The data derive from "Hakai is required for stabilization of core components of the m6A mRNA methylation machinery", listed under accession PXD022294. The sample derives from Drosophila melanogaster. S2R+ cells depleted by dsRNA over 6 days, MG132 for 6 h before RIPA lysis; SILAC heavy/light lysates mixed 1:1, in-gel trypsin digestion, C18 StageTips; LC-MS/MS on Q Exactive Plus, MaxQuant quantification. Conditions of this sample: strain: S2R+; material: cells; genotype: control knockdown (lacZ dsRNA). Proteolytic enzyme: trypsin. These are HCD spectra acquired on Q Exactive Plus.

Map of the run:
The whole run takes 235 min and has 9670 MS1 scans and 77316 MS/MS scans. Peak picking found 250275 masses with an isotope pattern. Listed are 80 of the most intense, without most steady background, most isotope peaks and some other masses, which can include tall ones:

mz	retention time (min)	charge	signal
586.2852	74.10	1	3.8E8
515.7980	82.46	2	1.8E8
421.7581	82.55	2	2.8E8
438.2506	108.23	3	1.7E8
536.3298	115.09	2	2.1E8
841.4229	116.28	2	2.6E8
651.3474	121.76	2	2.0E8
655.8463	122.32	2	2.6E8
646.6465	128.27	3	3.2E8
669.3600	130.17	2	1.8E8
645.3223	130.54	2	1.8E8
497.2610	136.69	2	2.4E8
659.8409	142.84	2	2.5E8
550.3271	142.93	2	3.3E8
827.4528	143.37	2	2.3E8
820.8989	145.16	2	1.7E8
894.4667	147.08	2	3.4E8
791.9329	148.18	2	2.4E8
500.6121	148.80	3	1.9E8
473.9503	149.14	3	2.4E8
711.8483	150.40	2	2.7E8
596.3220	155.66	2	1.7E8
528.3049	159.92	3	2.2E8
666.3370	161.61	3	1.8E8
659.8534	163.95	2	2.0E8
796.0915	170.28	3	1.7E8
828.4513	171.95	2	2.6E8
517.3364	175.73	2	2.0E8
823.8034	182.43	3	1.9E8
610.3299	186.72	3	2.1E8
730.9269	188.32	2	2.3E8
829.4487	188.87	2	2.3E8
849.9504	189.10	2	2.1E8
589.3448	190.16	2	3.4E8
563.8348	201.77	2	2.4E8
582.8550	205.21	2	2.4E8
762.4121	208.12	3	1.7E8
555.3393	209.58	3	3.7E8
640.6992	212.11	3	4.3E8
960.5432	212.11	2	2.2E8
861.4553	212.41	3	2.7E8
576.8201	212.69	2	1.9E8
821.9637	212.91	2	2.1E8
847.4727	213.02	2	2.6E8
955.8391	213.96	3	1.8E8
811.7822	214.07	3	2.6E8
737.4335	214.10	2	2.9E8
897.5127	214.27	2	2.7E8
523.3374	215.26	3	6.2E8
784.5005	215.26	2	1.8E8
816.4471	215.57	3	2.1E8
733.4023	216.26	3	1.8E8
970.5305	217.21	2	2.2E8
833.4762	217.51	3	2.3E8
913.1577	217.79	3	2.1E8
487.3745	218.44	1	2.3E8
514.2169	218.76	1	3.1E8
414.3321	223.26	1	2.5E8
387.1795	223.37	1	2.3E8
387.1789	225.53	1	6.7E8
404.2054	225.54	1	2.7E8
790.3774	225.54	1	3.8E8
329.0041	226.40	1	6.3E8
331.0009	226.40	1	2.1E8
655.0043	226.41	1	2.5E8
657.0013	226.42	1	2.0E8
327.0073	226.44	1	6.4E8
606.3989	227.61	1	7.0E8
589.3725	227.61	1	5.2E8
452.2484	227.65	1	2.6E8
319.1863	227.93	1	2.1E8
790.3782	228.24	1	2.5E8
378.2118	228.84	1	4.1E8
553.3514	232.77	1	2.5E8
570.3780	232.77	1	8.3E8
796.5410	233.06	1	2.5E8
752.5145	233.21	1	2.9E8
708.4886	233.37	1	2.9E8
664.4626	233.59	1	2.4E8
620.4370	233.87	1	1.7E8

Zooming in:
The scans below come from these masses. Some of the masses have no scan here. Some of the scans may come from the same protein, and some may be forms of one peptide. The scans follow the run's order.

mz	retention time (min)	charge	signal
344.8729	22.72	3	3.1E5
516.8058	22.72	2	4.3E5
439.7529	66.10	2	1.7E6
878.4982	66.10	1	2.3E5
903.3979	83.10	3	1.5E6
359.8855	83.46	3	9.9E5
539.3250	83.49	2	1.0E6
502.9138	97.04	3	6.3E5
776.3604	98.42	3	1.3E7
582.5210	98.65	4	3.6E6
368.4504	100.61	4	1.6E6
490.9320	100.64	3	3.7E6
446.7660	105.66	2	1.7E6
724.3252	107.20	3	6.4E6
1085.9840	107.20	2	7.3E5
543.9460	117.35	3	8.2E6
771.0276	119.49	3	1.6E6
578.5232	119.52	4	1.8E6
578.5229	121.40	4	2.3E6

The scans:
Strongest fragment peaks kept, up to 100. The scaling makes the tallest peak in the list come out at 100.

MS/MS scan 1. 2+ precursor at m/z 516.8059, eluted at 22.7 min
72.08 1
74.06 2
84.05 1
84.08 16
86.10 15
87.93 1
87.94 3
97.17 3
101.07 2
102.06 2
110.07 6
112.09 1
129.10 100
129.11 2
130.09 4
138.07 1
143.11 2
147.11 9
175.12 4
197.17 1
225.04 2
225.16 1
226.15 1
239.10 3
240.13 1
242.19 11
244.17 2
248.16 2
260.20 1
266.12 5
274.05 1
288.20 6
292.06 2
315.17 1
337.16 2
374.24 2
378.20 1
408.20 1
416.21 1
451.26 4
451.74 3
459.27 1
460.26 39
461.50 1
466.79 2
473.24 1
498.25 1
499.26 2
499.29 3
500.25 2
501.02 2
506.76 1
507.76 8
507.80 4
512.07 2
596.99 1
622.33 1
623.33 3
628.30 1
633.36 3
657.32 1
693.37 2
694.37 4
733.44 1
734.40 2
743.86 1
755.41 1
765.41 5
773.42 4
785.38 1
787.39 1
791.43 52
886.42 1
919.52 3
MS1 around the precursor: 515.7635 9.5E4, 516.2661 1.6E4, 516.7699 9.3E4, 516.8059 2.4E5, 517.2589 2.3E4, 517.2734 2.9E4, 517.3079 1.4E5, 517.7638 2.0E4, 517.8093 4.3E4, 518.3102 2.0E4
Candidate: IKGTSTANIK
Probability: 95%
Source protein: Probable ubiquitin carboxyl-terminal hydrolase FAF (faf, P55824)
Annotation: 147.11 is y1, 260.20 is y2, 374.24 is y3, 633.36 is y6, 734.40 is y7, 791.43 is y8, 919.52 is y9, 460.26 is y9(2+), 242.19 is b2, 773.42 is b8, 129.10 is y1-H2O, 130.09 is y1-NH3, 451.26 is y9-H2O(2+), 225.16 is b2-NH3, 755.41 is b8-H2O, 507.80 is parent-H2O(2+), 74.06 is imm(T), 84.08 is imm(K-NH3), 86.10 is imm(L/I)

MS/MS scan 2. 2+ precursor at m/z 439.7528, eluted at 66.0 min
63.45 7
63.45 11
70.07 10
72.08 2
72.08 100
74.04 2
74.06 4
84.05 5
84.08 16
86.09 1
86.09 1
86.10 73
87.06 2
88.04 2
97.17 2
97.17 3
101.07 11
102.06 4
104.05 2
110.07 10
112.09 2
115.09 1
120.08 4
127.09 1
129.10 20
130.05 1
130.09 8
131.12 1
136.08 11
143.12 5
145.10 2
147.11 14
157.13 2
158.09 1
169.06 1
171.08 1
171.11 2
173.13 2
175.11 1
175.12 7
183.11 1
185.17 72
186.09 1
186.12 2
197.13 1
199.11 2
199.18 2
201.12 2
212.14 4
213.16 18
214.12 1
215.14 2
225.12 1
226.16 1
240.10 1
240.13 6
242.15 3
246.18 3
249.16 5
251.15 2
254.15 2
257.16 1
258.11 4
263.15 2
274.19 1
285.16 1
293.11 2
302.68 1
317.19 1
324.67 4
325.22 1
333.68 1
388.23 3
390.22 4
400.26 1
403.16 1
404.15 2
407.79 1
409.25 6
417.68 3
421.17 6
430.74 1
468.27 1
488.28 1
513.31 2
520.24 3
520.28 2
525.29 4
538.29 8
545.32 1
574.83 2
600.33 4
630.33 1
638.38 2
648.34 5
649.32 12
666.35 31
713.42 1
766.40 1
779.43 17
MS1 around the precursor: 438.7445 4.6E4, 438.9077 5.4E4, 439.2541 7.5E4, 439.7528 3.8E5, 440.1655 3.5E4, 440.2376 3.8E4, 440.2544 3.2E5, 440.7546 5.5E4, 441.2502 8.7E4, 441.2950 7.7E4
Candidate: VLQEYVK
Probability: 99%
Source protein: Probable ubiquitin carboxyl-terminal hydrolase FAF (faf, P55824)
Annotation: 147.11 is y1, 246.18 is y2, 409.25 is y3, 538.29 is y4, 666.35 is y5, 333.68 is y5(2+), 779.43 is y6, 390.22 is y6(2+), 213.16 is b2, 129.10 is y1-H2O, 130.09 is y1-NH3, 520.28 is y4-H2O, 648.34 is y5-H2O, 649.32 is y5-NH3, 324.67 is y5-H2O(2+), 185.17 is a2, 430.74 is parent-H2O(2+), 240.10 is int(QE-H2O), 242.15 is int(LQ), 258.11 is int(QE), 293.11 is int(EY), 403.16 is int(QEY-H2O), 421.17 is int(QEY), 520.24 is int(QEYV), 72.08 is imm(V), 84.05 is imm(E-H2O), 84.08 is imm(K-NH3), 86.10 is imm(L/I), 101.07 is imm(Q), 102.06 is imm(E), 136.08 is imm(Y)

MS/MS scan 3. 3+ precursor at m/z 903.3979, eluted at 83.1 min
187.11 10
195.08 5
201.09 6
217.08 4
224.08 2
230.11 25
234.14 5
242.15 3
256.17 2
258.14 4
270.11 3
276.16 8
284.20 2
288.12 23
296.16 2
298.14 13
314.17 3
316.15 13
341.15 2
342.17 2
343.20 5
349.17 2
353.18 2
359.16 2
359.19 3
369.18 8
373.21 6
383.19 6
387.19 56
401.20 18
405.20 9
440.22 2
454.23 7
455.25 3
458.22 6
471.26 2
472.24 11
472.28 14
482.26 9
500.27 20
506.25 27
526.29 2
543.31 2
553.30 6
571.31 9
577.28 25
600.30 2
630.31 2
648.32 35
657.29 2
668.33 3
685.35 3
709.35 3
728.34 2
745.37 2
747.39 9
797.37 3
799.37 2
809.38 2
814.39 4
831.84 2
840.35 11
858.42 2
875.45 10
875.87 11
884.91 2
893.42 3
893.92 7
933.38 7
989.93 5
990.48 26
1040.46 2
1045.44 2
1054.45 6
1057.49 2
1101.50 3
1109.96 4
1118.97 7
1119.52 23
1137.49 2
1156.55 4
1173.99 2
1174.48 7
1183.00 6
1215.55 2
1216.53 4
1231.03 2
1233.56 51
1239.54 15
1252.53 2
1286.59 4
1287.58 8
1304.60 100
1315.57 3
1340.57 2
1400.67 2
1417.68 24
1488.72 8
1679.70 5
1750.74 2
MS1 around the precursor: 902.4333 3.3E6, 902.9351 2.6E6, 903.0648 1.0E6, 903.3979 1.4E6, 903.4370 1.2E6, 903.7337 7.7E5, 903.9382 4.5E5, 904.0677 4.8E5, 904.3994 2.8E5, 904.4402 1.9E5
Candidate: TQLQEELDAPDQSDNTNDESKDSK picked at isotope +1
Probability: 99%
Source protein: Probable ubiquitin carboxyl-terminal hydrolase FAF (faf, P55824)
Annotation: 234.14 is y2, 349.17 is y3, 1137.49 is y10, 1252.53 is y11, 1679.70 is y15, 840.35 is y15(2+), 1750.74 is y16, 875.87 is y16(2+), 933.38 is y17(2+), 989.93 is y18(2+), 1054.45 is y19(2+), 1118.97 is y20(2+), 1183.00 is y21(2+), 1239.54 is y22(2+), 230.11 is b2, 343.20 is b3, 471.26 is b4, 600.30 is b5, 831.84 is y15-NH3(2+), 1045.44 is y19-H2O(2+), 1109.96 is y20-H2O(2+), 1173.99 is y21-H2O(2+), 1174.48 is y21-NH3(2+), 1231.03 is y22-NH3(2+), 454.23 is b4-NH3

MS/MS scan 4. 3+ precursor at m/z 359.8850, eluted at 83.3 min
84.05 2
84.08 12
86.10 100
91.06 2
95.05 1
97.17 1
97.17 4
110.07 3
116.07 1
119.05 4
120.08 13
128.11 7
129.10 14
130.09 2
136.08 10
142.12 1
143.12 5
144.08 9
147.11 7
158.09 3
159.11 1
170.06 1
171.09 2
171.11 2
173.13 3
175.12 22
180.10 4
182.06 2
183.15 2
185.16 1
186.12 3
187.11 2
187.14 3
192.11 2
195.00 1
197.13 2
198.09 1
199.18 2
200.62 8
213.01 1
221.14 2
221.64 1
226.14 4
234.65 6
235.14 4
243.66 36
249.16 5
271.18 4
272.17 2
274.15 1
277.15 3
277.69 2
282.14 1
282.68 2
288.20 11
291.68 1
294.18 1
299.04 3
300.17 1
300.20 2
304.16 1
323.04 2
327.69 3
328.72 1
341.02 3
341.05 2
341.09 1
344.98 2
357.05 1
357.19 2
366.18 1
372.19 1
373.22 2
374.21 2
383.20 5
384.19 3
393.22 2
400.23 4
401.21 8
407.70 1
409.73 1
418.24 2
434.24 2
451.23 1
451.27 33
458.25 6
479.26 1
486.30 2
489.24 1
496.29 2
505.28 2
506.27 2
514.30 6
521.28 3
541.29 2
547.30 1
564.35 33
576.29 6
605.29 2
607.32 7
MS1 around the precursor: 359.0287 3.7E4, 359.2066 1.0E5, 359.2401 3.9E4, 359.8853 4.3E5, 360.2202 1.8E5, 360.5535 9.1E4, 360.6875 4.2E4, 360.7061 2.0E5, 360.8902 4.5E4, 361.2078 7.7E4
Candidate: GKNTILYIR
Probability: 99%
Source protein: Probable ubiquitin carboxyl-terminal hydrolase FAF (faf, P55824)
Annotation: 175.12 is y1, 288.20 is y2, 451.27 is y3, 226.14 is y3(2+), 564.35 is y4, 282.68 is y4(2+), 186.12 is b2, 300.17 is b3, 401.21 is b4, 514.30 is b5, 158.09 is y1-NH3, 271.18 is y2-NH3, 434.24 is y3-NH3, 383.20 is b4-H2O, 384.19 is b4-NH3, 192.11 is b4-H2O(2+), 496.29 is b5-H2O, 272.17 is a3, 373.22 is a4, 486.30 is a5, 249.16 is int(LY-CO), 277.15 is int(LY), 84.08 is imm(K-NH3), 86.10 is imm(L/I), 136.08 is imm(Y)

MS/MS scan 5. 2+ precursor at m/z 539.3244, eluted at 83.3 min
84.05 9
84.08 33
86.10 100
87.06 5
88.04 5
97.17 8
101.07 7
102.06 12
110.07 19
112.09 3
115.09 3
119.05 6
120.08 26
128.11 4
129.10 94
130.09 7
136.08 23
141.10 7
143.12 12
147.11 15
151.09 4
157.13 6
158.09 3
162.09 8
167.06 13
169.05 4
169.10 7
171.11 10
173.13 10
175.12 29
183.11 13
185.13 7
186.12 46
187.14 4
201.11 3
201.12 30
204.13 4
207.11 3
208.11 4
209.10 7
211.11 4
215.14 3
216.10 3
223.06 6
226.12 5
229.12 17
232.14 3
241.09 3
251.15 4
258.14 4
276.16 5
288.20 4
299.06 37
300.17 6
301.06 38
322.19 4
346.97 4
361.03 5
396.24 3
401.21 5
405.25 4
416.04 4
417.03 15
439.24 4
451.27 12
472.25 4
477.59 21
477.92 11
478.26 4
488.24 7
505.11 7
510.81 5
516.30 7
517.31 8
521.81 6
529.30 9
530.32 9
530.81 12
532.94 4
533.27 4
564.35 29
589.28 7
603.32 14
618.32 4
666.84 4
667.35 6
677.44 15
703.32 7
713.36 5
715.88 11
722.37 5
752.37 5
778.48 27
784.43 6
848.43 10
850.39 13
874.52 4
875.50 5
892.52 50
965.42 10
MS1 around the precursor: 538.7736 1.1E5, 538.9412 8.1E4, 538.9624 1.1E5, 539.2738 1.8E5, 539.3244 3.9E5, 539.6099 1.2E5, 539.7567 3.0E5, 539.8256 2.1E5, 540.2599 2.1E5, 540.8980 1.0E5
Same neutral mass as scan 4, at another charge and at about the same time. Shared peaks include that scan's b2, b3, b4, y1, y2, y3 and y4.
Candidate: GKNTILYIR
Probability: 99%
Source protein: Probable ubiquitin carboxyl-terminal hydrolase FAF (faf, P55824)
Annotation: 175.12 is y1, 288.20 is y2, 451.27 is y3, 564.35 is y4, 677.44 is y5, 778.48 is y6, 892.52 is y7, 510.81 is y8(2+), 186.12 is b2, 300.17 is b3, 401.21 is b4, 158.09 is y1-NH3, 874.52 is y7-H2O, 875.50 is y7-NH3, 169.10 is b2-NH3, 530.32 is parent-H2O(2+), 530.81 is parent-NH3(2+), 84.08 is imm(K-NH3), 86.10 is imm(L/I), 87.06 is imm(N), 112.09 is imm(R-NH3), 136.08 is imm(Y)

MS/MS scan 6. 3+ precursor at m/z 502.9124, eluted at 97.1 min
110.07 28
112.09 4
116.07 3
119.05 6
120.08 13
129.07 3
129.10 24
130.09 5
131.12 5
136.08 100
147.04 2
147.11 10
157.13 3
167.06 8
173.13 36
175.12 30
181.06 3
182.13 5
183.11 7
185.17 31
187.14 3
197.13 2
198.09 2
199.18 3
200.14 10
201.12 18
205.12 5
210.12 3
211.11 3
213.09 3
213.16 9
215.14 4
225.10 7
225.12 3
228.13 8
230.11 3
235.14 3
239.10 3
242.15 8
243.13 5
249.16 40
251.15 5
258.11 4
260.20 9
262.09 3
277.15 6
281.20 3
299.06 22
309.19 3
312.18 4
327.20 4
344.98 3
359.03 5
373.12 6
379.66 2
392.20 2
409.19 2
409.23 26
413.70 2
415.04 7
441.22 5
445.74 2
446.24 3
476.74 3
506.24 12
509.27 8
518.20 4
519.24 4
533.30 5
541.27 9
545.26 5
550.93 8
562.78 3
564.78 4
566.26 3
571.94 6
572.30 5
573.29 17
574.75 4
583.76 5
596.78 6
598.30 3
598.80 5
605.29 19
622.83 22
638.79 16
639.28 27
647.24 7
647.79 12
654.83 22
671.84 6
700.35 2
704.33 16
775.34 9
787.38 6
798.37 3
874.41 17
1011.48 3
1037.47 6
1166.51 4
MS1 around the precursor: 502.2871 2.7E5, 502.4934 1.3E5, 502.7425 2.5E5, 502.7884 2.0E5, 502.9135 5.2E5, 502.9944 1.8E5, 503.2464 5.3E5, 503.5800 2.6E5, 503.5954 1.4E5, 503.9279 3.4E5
Against scan 2, the neutral mass is about 628.22 Da heavier. Recurring here: scan 2's b2. Moved by the same mass, divided by the ion's charge: that scan's y1 to 775.34 (y5 here), y2 to 874.41 (y6 here), y3 to 1037.47 (y7 here), y4 to 1166.51 (y8 here), y5(2+) to 647.79 (y9(2+) here).
Candidate: VLQEYVKEC[Nethylmaleimide]DR
Probability: 99%
Source protein: Probable ubiquitin carboxyl-terminal hydrolase FAF (faf, P55824)
Annotation: 175.12 is y1, 518.20 is y3, 647.24 is y4, 775.34 is y5, 874.41 is y6, 1037.47 is y7, 519.24 is y7(2+), 1166.51 is y8, 583.76 is y8(2+), 647.79 is y9(2+), 704.33 is y10(2+), 213.16 is b2, 379.66 is y5-NH3(2+), 574.75 is y8-H2O(2+), 638.79 is y9-H2O(2+), 639.28 is y9-NH3(2+), 185.17 is a2, 112.09 is imm(R-NH3), 136.08 is imm(Y)
Probable co-eluting peptide: YLQNM[Oxidation]FALHSSQYPHR/4 at m/z 502.74, with 277.15 is b2, 312.18 is y2, 409.23 is y3, 572.30 is y4, 700.35 is y5, 787.38 is y6, 1011.48 is y8

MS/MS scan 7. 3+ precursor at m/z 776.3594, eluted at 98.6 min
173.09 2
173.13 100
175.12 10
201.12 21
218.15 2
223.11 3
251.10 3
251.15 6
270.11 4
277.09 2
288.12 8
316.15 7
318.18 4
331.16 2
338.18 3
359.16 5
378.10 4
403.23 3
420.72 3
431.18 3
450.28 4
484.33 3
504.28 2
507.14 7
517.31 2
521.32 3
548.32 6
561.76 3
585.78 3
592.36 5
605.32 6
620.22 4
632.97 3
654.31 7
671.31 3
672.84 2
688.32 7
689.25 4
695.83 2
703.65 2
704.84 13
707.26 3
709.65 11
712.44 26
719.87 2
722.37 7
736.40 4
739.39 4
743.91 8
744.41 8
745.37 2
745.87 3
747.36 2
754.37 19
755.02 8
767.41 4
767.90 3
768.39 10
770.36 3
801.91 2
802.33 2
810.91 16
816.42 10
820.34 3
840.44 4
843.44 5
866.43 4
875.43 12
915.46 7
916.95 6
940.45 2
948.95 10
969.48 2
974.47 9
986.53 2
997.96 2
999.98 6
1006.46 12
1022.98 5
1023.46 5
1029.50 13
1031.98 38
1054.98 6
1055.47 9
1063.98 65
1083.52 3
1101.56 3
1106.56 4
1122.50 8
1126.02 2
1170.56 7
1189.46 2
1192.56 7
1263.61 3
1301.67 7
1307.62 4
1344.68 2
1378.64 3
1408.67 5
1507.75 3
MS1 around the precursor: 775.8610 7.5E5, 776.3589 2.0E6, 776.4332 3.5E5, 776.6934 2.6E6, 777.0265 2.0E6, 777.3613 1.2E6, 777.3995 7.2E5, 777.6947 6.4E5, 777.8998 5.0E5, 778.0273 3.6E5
Candidate: SIDDM[Oxidation]EIVTHSNETM[Oxidation]AAFKR
Probability: 99%
Source protein: Probable ubiquitin carboxyl-terminal hydrolase FAF (faf, P55824)
Annotation: 175.12 is y1, 450.28 is y3, 521.32 is y4, 592.36 is y5, 739.39 is y6, 840.44 is y7, 420.72 is y7(2+), 969.48 is y8, 1083.52 is y9, 1170.56 is y10, 585.78 is y10(2+), 1307.62 is y11, 654.31 is y11(2+), 1408.67 is y12, 704.84 is y12(2+), 1507.75 is y13, 754.37 is y13(2+), 810.91 is y14(2+), 875.43 is y15(2+), 948.95 is y16(2+), 1006.46 is y17(2+), 671.31 is y17(3+), 1063.98 is y18(2+), 709.65 is y18(3+), 201.12 is b2, 316.15 is b3, 431.18 is b4, 707.26 is b6, 820.34 is b7, 722.37 is y6-NH3, 1106.56 is y10-CH4SO, 672.84 is y12-CH4SO(2+), 695.83 is y12-H2O(2+), 745.37 is y13-H2O(2+), 801.91 is y14-H2O(2+), 843.44 is y15-CH4SO(2+), 866.43 is y15-H2O(2+), 916.95 is y16-CH4SO(2+), 974.47 is y17-CH4SO(2+), 1031.98 is y18-CH4SO(2+), 1054.98 is y18-H2O(2+), 1055.47 is y18-NH3(2+), 689.25 is b6-H2O, 802.33 is b7-H2O, 173.13 is a2, 755.02 is parent-CH4SO(3+), 770.36 is parent-H2O(3+), 277.09 is int(M[Oxidation]E), 338.18 is int(VTH), 378.10 is int(DDM[Oxidation]), 507.14 is int(DDM[Oxidation]E), 745.87 is y13-H2O(2+) 13C
Probable co-eluting peptide: ATDAYNFYTTGQAK/2 at m/z 775.86, with 173.09 is b2, 218.15 is y2, 288.12 is b3, 359.16 is b4, 403.23 is y4, 504.28 is y5, 605.32 is y6, 768.39 is y7, 915.46 is y8, 1029.50 is y9, 1192.56 is y10

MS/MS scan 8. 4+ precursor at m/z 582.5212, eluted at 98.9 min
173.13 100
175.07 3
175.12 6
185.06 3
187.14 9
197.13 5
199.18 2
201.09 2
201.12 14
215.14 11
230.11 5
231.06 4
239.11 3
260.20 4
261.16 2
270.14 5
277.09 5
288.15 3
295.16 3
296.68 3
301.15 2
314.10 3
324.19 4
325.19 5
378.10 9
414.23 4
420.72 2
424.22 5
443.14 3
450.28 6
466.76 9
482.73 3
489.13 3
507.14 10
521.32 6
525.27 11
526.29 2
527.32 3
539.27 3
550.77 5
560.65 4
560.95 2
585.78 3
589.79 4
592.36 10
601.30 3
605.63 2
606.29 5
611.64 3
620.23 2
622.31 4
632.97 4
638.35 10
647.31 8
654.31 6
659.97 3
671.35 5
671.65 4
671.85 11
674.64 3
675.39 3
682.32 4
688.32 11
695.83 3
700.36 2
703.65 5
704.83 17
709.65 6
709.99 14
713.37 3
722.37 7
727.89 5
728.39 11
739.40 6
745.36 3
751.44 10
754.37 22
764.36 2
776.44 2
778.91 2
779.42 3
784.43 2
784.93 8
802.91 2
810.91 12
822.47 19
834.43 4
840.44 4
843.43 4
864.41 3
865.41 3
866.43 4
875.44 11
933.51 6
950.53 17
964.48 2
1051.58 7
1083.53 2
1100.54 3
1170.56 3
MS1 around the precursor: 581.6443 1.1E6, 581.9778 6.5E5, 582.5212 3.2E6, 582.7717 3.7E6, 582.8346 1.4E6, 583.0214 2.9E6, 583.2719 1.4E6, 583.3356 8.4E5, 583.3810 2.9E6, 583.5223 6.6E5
Same neutral mass as scan 7, at another charge and at about the same time. Shared peaks include scan 7's y10, y10(2+), y11(2+), y12(2+), y13(2+), y14(2+), y15(2+) and y18(3+).
Candidate: SIDDM[Oxidation]EIVTHSNETM[Oxidation]AAFKR
Probability: 99%
Source protein: Probable ubiquitin carboxyl-terminal hydrolase FAF (faf, P55824)
Annotation: 175.12 is y1, 450.28 is y3, 521.32 is y4, 592.36 is y5, 296.68 is y5(2+), 739.40 is y6, 840.44 is y7, 420.72 is y7(2+), 1083.53 is y9, 1170.56 is y10, 585.78 is y10(2+), 654.31 is y11(2+), 704.83 is y12(2+), 754.37 is y13(2+), 810.91 is y14(2+), 875.44 is y15(2+), 632.97 is y16(3+), 709.65 is y18(3+), 201.12 is b2, 675.39 is y6-CH4SO, 722.37 is y6-NH3, 776.44 is y7-CH4SO, 622.31 is y11-CH4SO(2+), 695.83 is y12-H2O(2+), 745.36 is y13-H2O(2+), 778.91 is y14-CH4SO(2+), 843.43 is y15-CH4SO(2+), 866.43 is y15-H2O(2+), 173.13 is a2, 288.15 is a3, 231.06 is int(DD), 239.11 is int(TH), 277.09 is int(M[Oxidation]E), 378.10 is int(DDM[Oxidation]), 507.14 is int(DDM[Oxidation]E), 709.99 is y18(3+) 13C, 779.42 is y14-CH4SO(2+) 13C

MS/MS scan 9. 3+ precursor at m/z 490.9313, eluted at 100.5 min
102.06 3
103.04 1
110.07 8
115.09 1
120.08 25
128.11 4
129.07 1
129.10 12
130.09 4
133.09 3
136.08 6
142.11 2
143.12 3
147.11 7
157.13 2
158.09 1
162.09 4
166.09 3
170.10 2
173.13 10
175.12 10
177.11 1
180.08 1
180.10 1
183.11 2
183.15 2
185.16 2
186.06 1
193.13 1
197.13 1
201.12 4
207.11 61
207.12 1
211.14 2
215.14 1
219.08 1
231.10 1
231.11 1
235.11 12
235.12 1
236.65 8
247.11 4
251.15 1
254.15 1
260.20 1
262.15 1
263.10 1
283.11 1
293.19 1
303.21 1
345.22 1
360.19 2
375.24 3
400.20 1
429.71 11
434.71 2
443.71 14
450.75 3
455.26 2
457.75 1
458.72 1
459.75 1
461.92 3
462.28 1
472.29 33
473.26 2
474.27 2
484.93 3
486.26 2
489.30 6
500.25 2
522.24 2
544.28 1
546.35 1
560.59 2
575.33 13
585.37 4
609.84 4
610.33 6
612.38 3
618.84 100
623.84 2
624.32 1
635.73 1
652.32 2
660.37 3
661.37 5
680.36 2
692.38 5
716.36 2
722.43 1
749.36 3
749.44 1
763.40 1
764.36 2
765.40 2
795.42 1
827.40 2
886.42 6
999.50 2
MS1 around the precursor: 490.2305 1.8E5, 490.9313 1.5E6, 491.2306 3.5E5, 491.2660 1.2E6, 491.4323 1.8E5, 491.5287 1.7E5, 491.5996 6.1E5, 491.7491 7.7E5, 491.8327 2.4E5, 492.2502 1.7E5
Candidate: SFSGDRVHLPLSR
Probability: 99%
Source protein: Probable ubiquitin carboxyl-terminal hydrolase FAF (faf, P55824)
Annotation: 175.12 is y1, 262.15 is y2, 375.24 is y3, 472.29 is y4, 236.65 is y4(2+), 585.37 is y5, 293.19 is y5(2+), 722.43 is y6, 489.30 is y8(2+), 575.33 is y10(2+), 618.84 is y11(2+), 692.38 is y12(2+), 461.92 is y12(3+), 235.11 is b2, 749.36 is b7, 886.42 is b8, 443.71 is b8(2+), 999.50 is b9, 500.25 is b9(2+), 158.09 is y1-NH3, 455.26 is y4-NH3, 609.84 is y11-H2O(2+), 610.33 is y11-NH3(2+), 434.71 is b8-H2O(2+), 207.11 is a2, 484.93 is parent-H2O(3+), 173.13 is int(LS-CO), 183.11 is int(LS-H2O), 183.15 is int(LP-CO), 201.12 is int(LS), 211.14 is int(LP), 251.15 is int(HL), 110.07 is imm(H), 120.08 is imm(F)

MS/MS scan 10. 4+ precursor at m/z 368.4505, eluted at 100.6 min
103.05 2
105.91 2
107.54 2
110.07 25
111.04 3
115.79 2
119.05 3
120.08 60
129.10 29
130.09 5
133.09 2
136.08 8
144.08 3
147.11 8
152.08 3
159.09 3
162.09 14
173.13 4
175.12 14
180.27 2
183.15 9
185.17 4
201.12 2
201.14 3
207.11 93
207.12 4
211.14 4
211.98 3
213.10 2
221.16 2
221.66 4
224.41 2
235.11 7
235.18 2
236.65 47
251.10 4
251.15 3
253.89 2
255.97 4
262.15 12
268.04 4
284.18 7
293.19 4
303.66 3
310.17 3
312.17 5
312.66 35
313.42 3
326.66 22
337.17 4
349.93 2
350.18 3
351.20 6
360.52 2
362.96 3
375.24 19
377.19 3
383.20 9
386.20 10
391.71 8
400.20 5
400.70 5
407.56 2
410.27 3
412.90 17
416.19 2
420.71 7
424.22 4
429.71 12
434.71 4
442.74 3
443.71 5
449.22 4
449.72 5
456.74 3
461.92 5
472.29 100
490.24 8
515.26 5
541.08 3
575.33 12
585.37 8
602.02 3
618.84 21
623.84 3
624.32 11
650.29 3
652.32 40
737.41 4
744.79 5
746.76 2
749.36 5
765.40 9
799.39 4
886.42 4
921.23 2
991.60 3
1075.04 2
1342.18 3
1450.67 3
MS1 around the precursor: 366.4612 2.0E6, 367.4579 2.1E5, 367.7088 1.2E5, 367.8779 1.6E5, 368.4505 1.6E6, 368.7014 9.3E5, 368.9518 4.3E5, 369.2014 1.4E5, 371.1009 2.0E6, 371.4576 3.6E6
The same neutral mass as scan 9, in a different charge state and at about the same time. The peaks in common include that scan's y3, y4, y4(2+), y5, y5(2+), y10(2+), y11(2+) and y12(3+).
Candidate: SFSGDRVHLPLSR
Probability: 99%
Source protein: Probable ubiquitin carboxyl-terminal hydrolase FAF (faf, P55824)
Annotation: 175.12 is y1, 262.15 is y2, 375.24 is y3, 472.29 is y4, 236.65 is y4(2+), 585.37 is y5, 293.19 is y5(2+), 575.33 is y10(2+), 618.84 is y11(2+), 412.90 is y11(3+), 461.92 is y12(3+), 235.11 is b2, 650.29 is b6, 749.36 is b7, 886.42 is b8, 443.71 is b8(2+), 434.71 is b8-H2O(2+), 207.11 is a2, 173.13 is int(LS-CO), 183.15 is int(LP-CO), 201.12 is int(LS), 211.14 is int(LP), 251.15 is int(HL), 416.19 is int(SGDR), 110.07 is imm(H), 120.08 is imm(F)

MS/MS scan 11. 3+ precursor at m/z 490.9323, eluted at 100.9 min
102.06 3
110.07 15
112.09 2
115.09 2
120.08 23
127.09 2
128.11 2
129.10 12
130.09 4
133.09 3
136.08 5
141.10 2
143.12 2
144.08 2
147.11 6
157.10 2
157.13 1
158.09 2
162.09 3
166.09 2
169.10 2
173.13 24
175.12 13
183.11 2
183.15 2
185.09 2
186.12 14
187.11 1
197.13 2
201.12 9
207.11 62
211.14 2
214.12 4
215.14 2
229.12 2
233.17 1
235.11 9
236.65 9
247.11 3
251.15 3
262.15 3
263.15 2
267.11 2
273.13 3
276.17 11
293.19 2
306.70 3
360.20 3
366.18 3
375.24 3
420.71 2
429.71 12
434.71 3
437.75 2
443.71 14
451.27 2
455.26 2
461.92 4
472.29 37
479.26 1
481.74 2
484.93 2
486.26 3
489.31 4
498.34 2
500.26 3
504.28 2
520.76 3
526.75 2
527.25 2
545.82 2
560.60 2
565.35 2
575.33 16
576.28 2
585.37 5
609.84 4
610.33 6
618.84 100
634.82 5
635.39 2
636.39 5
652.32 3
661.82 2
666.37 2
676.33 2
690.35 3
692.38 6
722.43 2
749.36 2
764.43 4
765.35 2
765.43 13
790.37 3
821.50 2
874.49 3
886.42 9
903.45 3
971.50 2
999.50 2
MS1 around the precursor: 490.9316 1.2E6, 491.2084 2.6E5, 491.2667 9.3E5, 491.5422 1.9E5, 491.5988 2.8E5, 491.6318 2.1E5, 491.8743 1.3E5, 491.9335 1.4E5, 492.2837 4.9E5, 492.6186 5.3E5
Same neutral mass as scan 10, in a different charge state and at about the same time. The peaks in common include that scan's y3, y4, y4(2+), y5, y5(2+), y10(2+), y11(2+) and y12(3+).
Candidate: SFSGDRVHLPLSR
Probability: 99%
Source protein: Probable ubiquitin carboxyl-terminal hydrolase FAF (faf, P55824)
Annotation: 175.12 is y1, 262.15 is y2, 375.24 is y3, 472.29 is y4, 236.65 is y4(2+), 585.37 is y5, 293.19 is y5(2+), 722.43 is y6, 821.50 is y7, 489.31 is y8(2+), 575.33 is y10(2+), 618.84 is y11(2+), 692.38 is y12(2+), 461.92 is y12(3+), 235.11 is b2, 749.36 is b7, 886.42 is b8, 443.71 is b8(2+), 999.50 is b9, 500.26 is b9(2+), 158.09 is y1-NH3, 455.26 is y4-NH3, 609.84 is y11-H2O(2+), 610.33 is y11-NH3(2+), 366.18 is b7-H2O(2+), 434.71 is b8-H2O(2+), 207.11 is a2, 971.50 is a9, 484.93 is parent-H2O(3+), 173.13 is int(LS-CO), 183.11 is int(LS-H2O), 183.15 is int(LP-CO), 201.12 is int(LS), 211.14 is int(LP), 251.15 is int(HL), 110.07 is imm(H), 112.09 is imm(R-NH3), 120.08 is imm(F)

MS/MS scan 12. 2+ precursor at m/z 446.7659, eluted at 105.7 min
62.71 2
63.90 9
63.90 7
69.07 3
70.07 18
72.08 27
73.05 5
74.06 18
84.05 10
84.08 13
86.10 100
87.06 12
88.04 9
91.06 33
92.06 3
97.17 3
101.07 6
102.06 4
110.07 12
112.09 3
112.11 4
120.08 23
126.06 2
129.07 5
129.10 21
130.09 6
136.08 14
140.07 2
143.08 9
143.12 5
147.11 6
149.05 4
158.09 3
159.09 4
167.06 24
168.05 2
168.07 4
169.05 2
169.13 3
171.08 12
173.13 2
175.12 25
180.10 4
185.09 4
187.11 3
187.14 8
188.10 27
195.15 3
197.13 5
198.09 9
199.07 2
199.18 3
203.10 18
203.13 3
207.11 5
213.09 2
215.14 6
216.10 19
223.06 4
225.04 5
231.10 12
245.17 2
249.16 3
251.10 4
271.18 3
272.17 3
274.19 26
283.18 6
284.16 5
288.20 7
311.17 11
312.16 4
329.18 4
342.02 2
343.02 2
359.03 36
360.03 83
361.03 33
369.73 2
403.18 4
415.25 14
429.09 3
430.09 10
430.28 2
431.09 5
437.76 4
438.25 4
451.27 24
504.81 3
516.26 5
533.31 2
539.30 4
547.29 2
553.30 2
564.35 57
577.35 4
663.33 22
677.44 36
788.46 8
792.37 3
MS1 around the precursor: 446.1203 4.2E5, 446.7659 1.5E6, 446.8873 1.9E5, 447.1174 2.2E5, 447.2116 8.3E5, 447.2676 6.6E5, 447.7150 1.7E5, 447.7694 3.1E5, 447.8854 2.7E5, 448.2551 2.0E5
Compared with scan 4, this peptide measures about 185.12 Da lighter. Recurring here: scan 4's y1, y2, y3 and y4. Moved by the same mass: that scan's b4 to 216.10 (b2 here), b5 to 329.18 (b3 here).
Candidate: NTILYIR
Probability: 98%
Source protein: Probable ubiquitin carboxyl-terminal hydrolase FAF (faf, P55824)
Annotation: 175.12 is y1, 288.20 is y2, 451.27 is y3, 564.35 is y4, 677.44 is y5, 216.10 is b2, 329.18 is b3, 158.09 is y1-NH3, 271.18 is y2-NH3, 198.09 is b2-H2O, 199.07 is b2-NH3, 311.17 is b3-H2O, 312.16 is b3-NH3, 87.06 is a1, 188.10 is a2, 437.76 is parent-H2O(2+), 438.25 is parent-NH3(2+), 74.06 is imm(T), 86.10 is imm(L/I), 112.09 is imm(R-NH3), 136.08 is imm(Y)

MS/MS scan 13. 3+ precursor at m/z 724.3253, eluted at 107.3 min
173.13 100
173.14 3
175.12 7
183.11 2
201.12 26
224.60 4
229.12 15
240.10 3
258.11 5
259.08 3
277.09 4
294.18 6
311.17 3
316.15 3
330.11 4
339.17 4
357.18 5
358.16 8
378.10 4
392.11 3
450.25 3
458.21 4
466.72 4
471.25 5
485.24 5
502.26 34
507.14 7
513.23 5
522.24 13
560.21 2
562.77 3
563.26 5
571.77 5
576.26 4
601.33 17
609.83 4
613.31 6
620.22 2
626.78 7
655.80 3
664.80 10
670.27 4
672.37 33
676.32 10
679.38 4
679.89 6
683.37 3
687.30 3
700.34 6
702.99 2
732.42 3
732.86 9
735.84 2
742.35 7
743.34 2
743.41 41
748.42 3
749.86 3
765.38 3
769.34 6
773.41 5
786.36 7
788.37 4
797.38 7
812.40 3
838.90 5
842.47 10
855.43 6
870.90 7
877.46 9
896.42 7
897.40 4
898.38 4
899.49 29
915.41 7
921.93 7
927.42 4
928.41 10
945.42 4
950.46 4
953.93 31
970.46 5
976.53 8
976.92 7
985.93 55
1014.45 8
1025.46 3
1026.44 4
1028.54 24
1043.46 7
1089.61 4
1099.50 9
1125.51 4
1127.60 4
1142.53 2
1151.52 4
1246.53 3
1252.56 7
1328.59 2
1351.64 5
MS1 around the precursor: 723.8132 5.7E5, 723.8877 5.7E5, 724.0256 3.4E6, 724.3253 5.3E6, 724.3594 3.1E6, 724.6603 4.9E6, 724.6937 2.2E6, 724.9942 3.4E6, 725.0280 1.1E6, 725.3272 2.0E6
Relative to scan 8, the neutral mass is about 156.10 Da lighter. Shared peaks include that scan's b2. Shifted by that mass, divided by the ion's charge: that scan's y3 to 294.18 (y2 here), y9 to 927.42 (y8 here), y10 to 1014.45 (y9 here), y11(2+) to 576.26 (y10(2+) here), y12(2+) to 626.78 (y11(2+) here).
Candidate: SIDDM[Oxidation]EIVTHSNETM[Oxidation]AAFK
Probability: 99%
Source protein: Probable ubiquitin carboxyl-terminal hydrolase FAF (faf, P55824)
Annotation: 294.18 is y2, 183.11 is y3(2+), 927.42 is y8, 1014.45 is y9, 1151.52 is y10, 576.26 is y10(2+), 1252.56 is y11, 626.78 is y11(2+), 1351.64 is y12, 676.32 is y12(2+), 732.86 is y13(2+), 797.38 is y14(2+), 870.90 is y15(2+), 928.41 is y16(2+), 985.93 is y17(2+), 201.12 is b2, 316.15 is b3, 950.46 is y9-CH4SO, 765.38 is y14-CH4SO(2+), 788.37 is y14-H2O(2+), 838.90 is y15-CH4SO(2+), 896.42 is y16-CH4SO(2+), 953.93 is y17-CH4SO(2+), 976.92 is y17-H2O(2+), 560.21 is b5-H2O, 173.13 is a2, 702.99 is parent-CH4SO(3+), 378.10 is int(DDM[Oxidation]), 392.11 is int(DM[Oxidation]E), 507.14 is int(DDM[Oxidation]E)
Probable co-eluting peptide: QGKDEEVEQVEGVAAVPTER/3 at m/z 724.03, with 175.12 is y1, 502.26 is y4, 601.33 is y5, 672.37 is y6, 687.30 is b6, 743.41 is y7, 786.36 is b7, 842.47 is y8, 899.49 is y9, 915.41 is b8, 1028.54 is y10, 1043.46 is b9, 1127.60 is y11, 1142.53 is b10

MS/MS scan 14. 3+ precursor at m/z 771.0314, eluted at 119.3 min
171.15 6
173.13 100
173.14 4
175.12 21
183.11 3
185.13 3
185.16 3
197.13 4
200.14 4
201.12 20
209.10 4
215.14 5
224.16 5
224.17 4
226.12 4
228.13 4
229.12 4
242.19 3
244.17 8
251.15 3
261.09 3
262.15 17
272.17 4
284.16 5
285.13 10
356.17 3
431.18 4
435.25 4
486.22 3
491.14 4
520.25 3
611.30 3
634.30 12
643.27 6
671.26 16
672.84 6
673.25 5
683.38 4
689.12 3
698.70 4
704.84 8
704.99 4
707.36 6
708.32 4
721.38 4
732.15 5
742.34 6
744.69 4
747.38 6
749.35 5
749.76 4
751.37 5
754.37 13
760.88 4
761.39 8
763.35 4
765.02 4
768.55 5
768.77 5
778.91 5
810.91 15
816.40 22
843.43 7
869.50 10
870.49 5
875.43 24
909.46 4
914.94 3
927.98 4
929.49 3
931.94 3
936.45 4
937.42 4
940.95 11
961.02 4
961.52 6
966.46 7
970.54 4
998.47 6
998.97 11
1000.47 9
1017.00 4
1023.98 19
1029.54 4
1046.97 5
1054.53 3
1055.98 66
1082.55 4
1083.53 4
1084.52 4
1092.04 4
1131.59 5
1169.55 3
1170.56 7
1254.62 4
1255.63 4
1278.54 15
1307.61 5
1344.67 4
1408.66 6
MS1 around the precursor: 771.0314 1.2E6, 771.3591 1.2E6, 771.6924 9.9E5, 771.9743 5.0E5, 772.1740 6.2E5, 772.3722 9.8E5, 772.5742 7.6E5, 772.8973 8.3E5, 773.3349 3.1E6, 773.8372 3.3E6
Relative to scan 8, this peptide measures about 15.98 Da lighter. Recurring here: scan 8's b2, y1, y9, y10, y12(2+), y13(2+), y14(2+) and y15(2+).
Candidate: SIDDMEIVTHSNETM[Oxidation]AAFKR
Probability: 99%
Source protein: Probable ubiquitin carboxyl-terminal hydrolase FAF (faf, P55824)
Annotation: 175.12 is y1, 1083.53 is y9, 1170.56 is y10, 1307.61 is y11, 1408.66 is y12, 704.84 is y12(2+), 754.37 is y13(2+), 810.91 is y14(2+), 875.43 is y15(2+), 940.95 is y16(2+), 998.47 is y17(2+), 1055.98 is y18(2+), 201.12 is b2, 431.18 is b4, 1344.67 is y12-CH4SO, 672.84 is y12-CH4SO(2+), 778.91 is y14-CH4SO(2+), 843.43 is y15-CH4SO(2+), 931.94 is y16-H2O(2+), 966.46 is y17-CH4SO(2+), 1023.98 is y18-CH4SO(2+), 1046.97 is y18-H2O(2+), 183.11 is b2-H2O, 673.25 is b6-H2O, 173.13 is a2, 765.02 is parent-H2O(3+), 229.12 is int(ID), 261.09 is int(ME), 491.14 is int(DDME), 998.97 is y17(2+) 13C

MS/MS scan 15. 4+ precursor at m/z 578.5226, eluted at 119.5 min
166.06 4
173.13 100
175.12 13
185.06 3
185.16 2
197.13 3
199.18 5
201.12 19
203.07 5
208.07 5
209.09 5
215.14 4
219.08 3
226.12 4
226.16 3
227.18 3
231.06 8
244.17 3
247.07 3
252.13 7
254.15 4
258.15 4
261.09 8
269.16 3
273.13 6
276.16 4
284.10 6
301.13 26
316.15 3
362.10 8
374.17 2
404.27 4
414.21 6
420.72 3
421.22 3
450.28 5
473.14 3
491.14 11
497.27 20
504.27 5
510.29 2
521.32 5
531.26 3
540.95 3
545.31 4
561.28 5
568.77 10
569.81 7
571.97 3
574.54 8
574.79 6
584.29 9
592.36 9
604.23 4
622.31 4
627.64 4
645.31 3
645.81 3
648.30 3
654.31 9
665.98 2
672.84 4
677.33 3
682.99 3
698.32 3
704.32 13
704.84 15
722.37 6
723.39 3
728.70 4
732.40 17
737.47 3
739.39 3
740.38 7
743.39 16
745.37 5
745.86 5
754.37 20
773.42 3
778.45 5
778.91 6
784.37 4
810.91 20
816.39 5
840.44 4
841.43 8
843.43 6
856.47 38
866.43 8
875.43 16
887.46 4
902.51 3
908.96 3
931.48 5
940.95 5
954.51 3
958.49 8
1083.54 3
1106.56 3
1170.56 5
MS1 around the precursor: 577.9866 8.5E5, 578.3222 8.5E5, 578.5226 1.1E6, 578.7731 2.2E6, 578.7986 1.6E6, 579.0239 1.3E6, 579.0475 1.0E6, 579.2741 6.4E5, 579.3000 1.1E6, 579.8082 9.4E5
The same neutral mass as scan 14, in a different charge state and at about the same time. The peaks in common include that scan's b2, y1, y10, y12(2+), y13(2+), y14(2+), y15(2+) and y16(2+).
Candidate: SIDDMEIVTHSNETM[Oxidation]AAFKR
Probability: 99%
Source protein: Probable ubiquitin carboxyl-terminal hydrolase FAF (faf, P55824)
Annotation: 175.12 is y1, 450.28 is y3, 521.32 is y4, 592.36 is y5, 739.39 is y6, 840.44 is y7, 420.72 is y7(2+), 1170.56 is y10, 654.31 is y11(2+), 704.84 is y12(2+), 754.37 is y13(2+), 810.91 is y14(2+), 540.95 is y14(3+), 875.43 is y15(2+), 940.95 is y16(2+), 627.64 is y16(3+), 665.98 is y17(3+), 704.32 is y18(3+), 201.12 is b2, 316.15 is b3, 722.37 is y6-NH3, 1106.56 is y10-CH4SO, 622.31 is y11-CH4SO(2+), 645.31 is y11-H2O(2+), 672.84 is y12-CH4SO(2+), 745.37 is y13-H2O(2+), 745.86 is y13-NH3(2+), 778.91 is y14-CH4SO(2+), 843.43 is y15-CH4SO(2+), 866.43 is y15-H2O(2+), 908.96 is y16-CH4SO(2+), 173.13 is a2, 203.07 is int(DD-CO), 219.08 is int(M[Oxidation]A), 231.06 is int(DD), 247.07 is int(DM), 261.09 is int(ME), 362.10 is int(DDM), 374.17 is int(MEI), 491.14 is int(DDME), 645.81 is y11-H2O(2+) 13C

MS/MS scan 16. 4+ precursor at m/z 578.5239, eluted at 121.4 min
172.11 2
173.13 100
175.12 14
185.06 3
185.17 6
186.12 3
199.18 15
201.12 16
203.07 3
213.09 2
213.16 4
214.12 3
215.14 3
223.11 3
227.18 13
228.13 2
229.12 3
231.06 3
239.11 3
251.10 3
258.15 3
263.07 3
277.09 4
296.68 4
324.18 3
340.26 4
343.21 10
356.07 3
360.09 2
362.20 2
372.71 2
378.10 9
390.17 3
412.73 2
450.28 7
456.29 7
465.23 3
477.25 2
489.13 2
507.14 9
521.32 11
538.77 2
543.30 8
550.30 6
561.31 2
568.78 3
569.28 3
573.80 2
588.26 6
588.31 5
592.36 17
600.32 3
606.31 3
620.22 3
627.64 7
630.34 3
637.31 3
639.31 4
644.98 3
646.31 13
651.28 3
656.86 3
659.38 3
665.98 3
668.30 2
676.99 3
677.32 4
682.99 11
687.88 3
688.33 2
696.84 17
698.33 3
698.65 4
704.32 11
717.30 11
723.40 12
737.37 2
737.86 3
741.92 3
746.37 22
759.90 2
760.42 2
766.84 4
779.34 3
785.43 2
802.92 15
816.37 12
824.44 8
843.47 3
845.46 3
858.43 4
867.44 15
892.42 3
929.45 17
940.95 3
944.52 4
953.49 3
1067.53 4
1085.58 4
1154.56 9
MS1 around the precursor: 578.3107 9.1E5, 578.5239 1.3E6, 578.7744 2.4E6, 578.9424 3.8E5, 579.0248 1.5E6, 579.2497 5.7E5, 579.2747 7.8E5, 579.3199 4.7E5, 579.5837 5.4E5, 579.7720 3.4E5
Same precursor as scan 15, but 2 min later. A modification may sit on another residue here, which would move the fragments between the two sites. Recurring here: that scan's y1, y3, y4, y5, y16(2+), y16(3+), y17(3+) and y18(3+).
Candidate: SIDDM[Oxidation]EIVTHSNETMAAFKR
Probability: 99%
Source protein: Probable ubiquitin carboxyl-terminal hydrolase FAF (faf, P55824)
Annotation: 175.12 is y1, 450.28 is y3, 521.32 is y4, 592.36 is y5, 296.68 is y5(2+), 723.40 is y6, 362.20 is y6(2+), 824.44 is y7, 412.73 is y7(2+), 953.49 is y8, 477.25 is y8(2+), 1067.53 is y9, 1154.56 is y10, 646.31 is y11(2+), 696.84 is y12(2+), 746.37 is y13(2+), 802.92 is y14(2+), 867.44 is y15(2+), 940.95 is y16(2+), 627.64 is y16(3+), 665.98 is y17(3+), 704.32 is y18(3+), 201.12 is b2, 568.78 is y10-H2O(2+), 569.28 is y10-NH3(2+), 637.31 is y11-H2O(2+), 688.33 is y12-NH3(2+), 737.37 is y13-H2O(2+), 737.86 is y13-NH3(2+), 858.43 is y15-H2O(2+), 173.13 is a2, 185.17 is int(IV-CO), 203.07 is int(DD-CO), 213.16 is int(IV), 229.12 is int(ID), 231.06 is int(DD), 239.11 is int(TH), 263.07 is int(DM[Oxidation]), 277.09 is int(M[Oxidation]E), 378.10 is int(DDM[Oxidation]), 390.17 is int(M[Oxidation]EI), 507.14 is int(DDM[Oxidation]E)
Probable co-eluting peptide: LIIVEGC[Nethylmaleimide]QR/2 at m/z 578.31, with 227.18 is b2, 340.26 is b3, 588.26 is y4, 717.30 is y5, 816.37 is y6, 929.45 is y7

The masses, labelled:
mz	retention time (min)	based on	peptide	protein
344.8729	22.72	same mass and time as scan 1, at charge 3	IKGTSTANIK	faf
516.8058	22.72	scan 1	IKGTSTANIK	faf
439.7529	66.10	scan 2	VLQEYVK	faf
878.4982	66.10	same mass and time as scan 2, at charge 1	VLQEYVK	faf
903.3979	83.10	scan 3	TQLQEELDAPDQSDNTNDESKDSK picked at isotope +1	faf
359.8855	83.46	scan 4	GKNTILYIR	faf
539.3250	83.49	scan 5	GKNTILYIR	faf
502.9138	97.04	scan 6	VLQEYVKEC[Nethylmaleimide]DR	faf
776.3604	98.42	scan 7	SIDDM[Oxidation]EIVTHSNETM[Oxidation]AAFKR	faf
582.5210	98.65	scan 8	SIDDM[Oxidation]EIVTHSNETM[Oxidation]AAFKR	faf
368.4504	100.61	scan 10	SFSGDRVHLPLSR	faf
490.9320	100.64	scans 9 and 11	SFSGDRVHLPLSR	faf
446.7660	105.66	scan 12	NTILYIR	faf
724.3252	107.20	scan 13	SIDDM[Oxidation]EIVTHSNETM[Oxidation]AAFK	faf
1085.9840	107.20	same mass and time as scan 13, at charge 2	SIDDM[Oxidation]EIVTHSNETM[Oxidation]AAFK	faf
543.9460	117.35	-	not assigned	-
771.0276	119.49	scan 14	SIDDMEIVTHSNETM[Oxidation]AAFKR	faf
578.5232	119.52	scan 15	SIDDMEIVTHSNETM[Oxidation]AAFKR	faf
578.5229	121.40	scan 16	SIDDM[Oxidation]EIVTHSNETMAAFKR	faf

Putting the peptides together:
- Scans 1, 2, 3, 4, 5, 6, 7, 8, 9, 10, 11, 12, 13, 14, 15 and 16: 9 peptides of Probable ubiquitin carboxyl-terminal hydrolase FAF (faf, P55824). These scans cover residues 912-935, 950-973, 977-985, 992-1011 and 1017-1026 of its 2778 residues.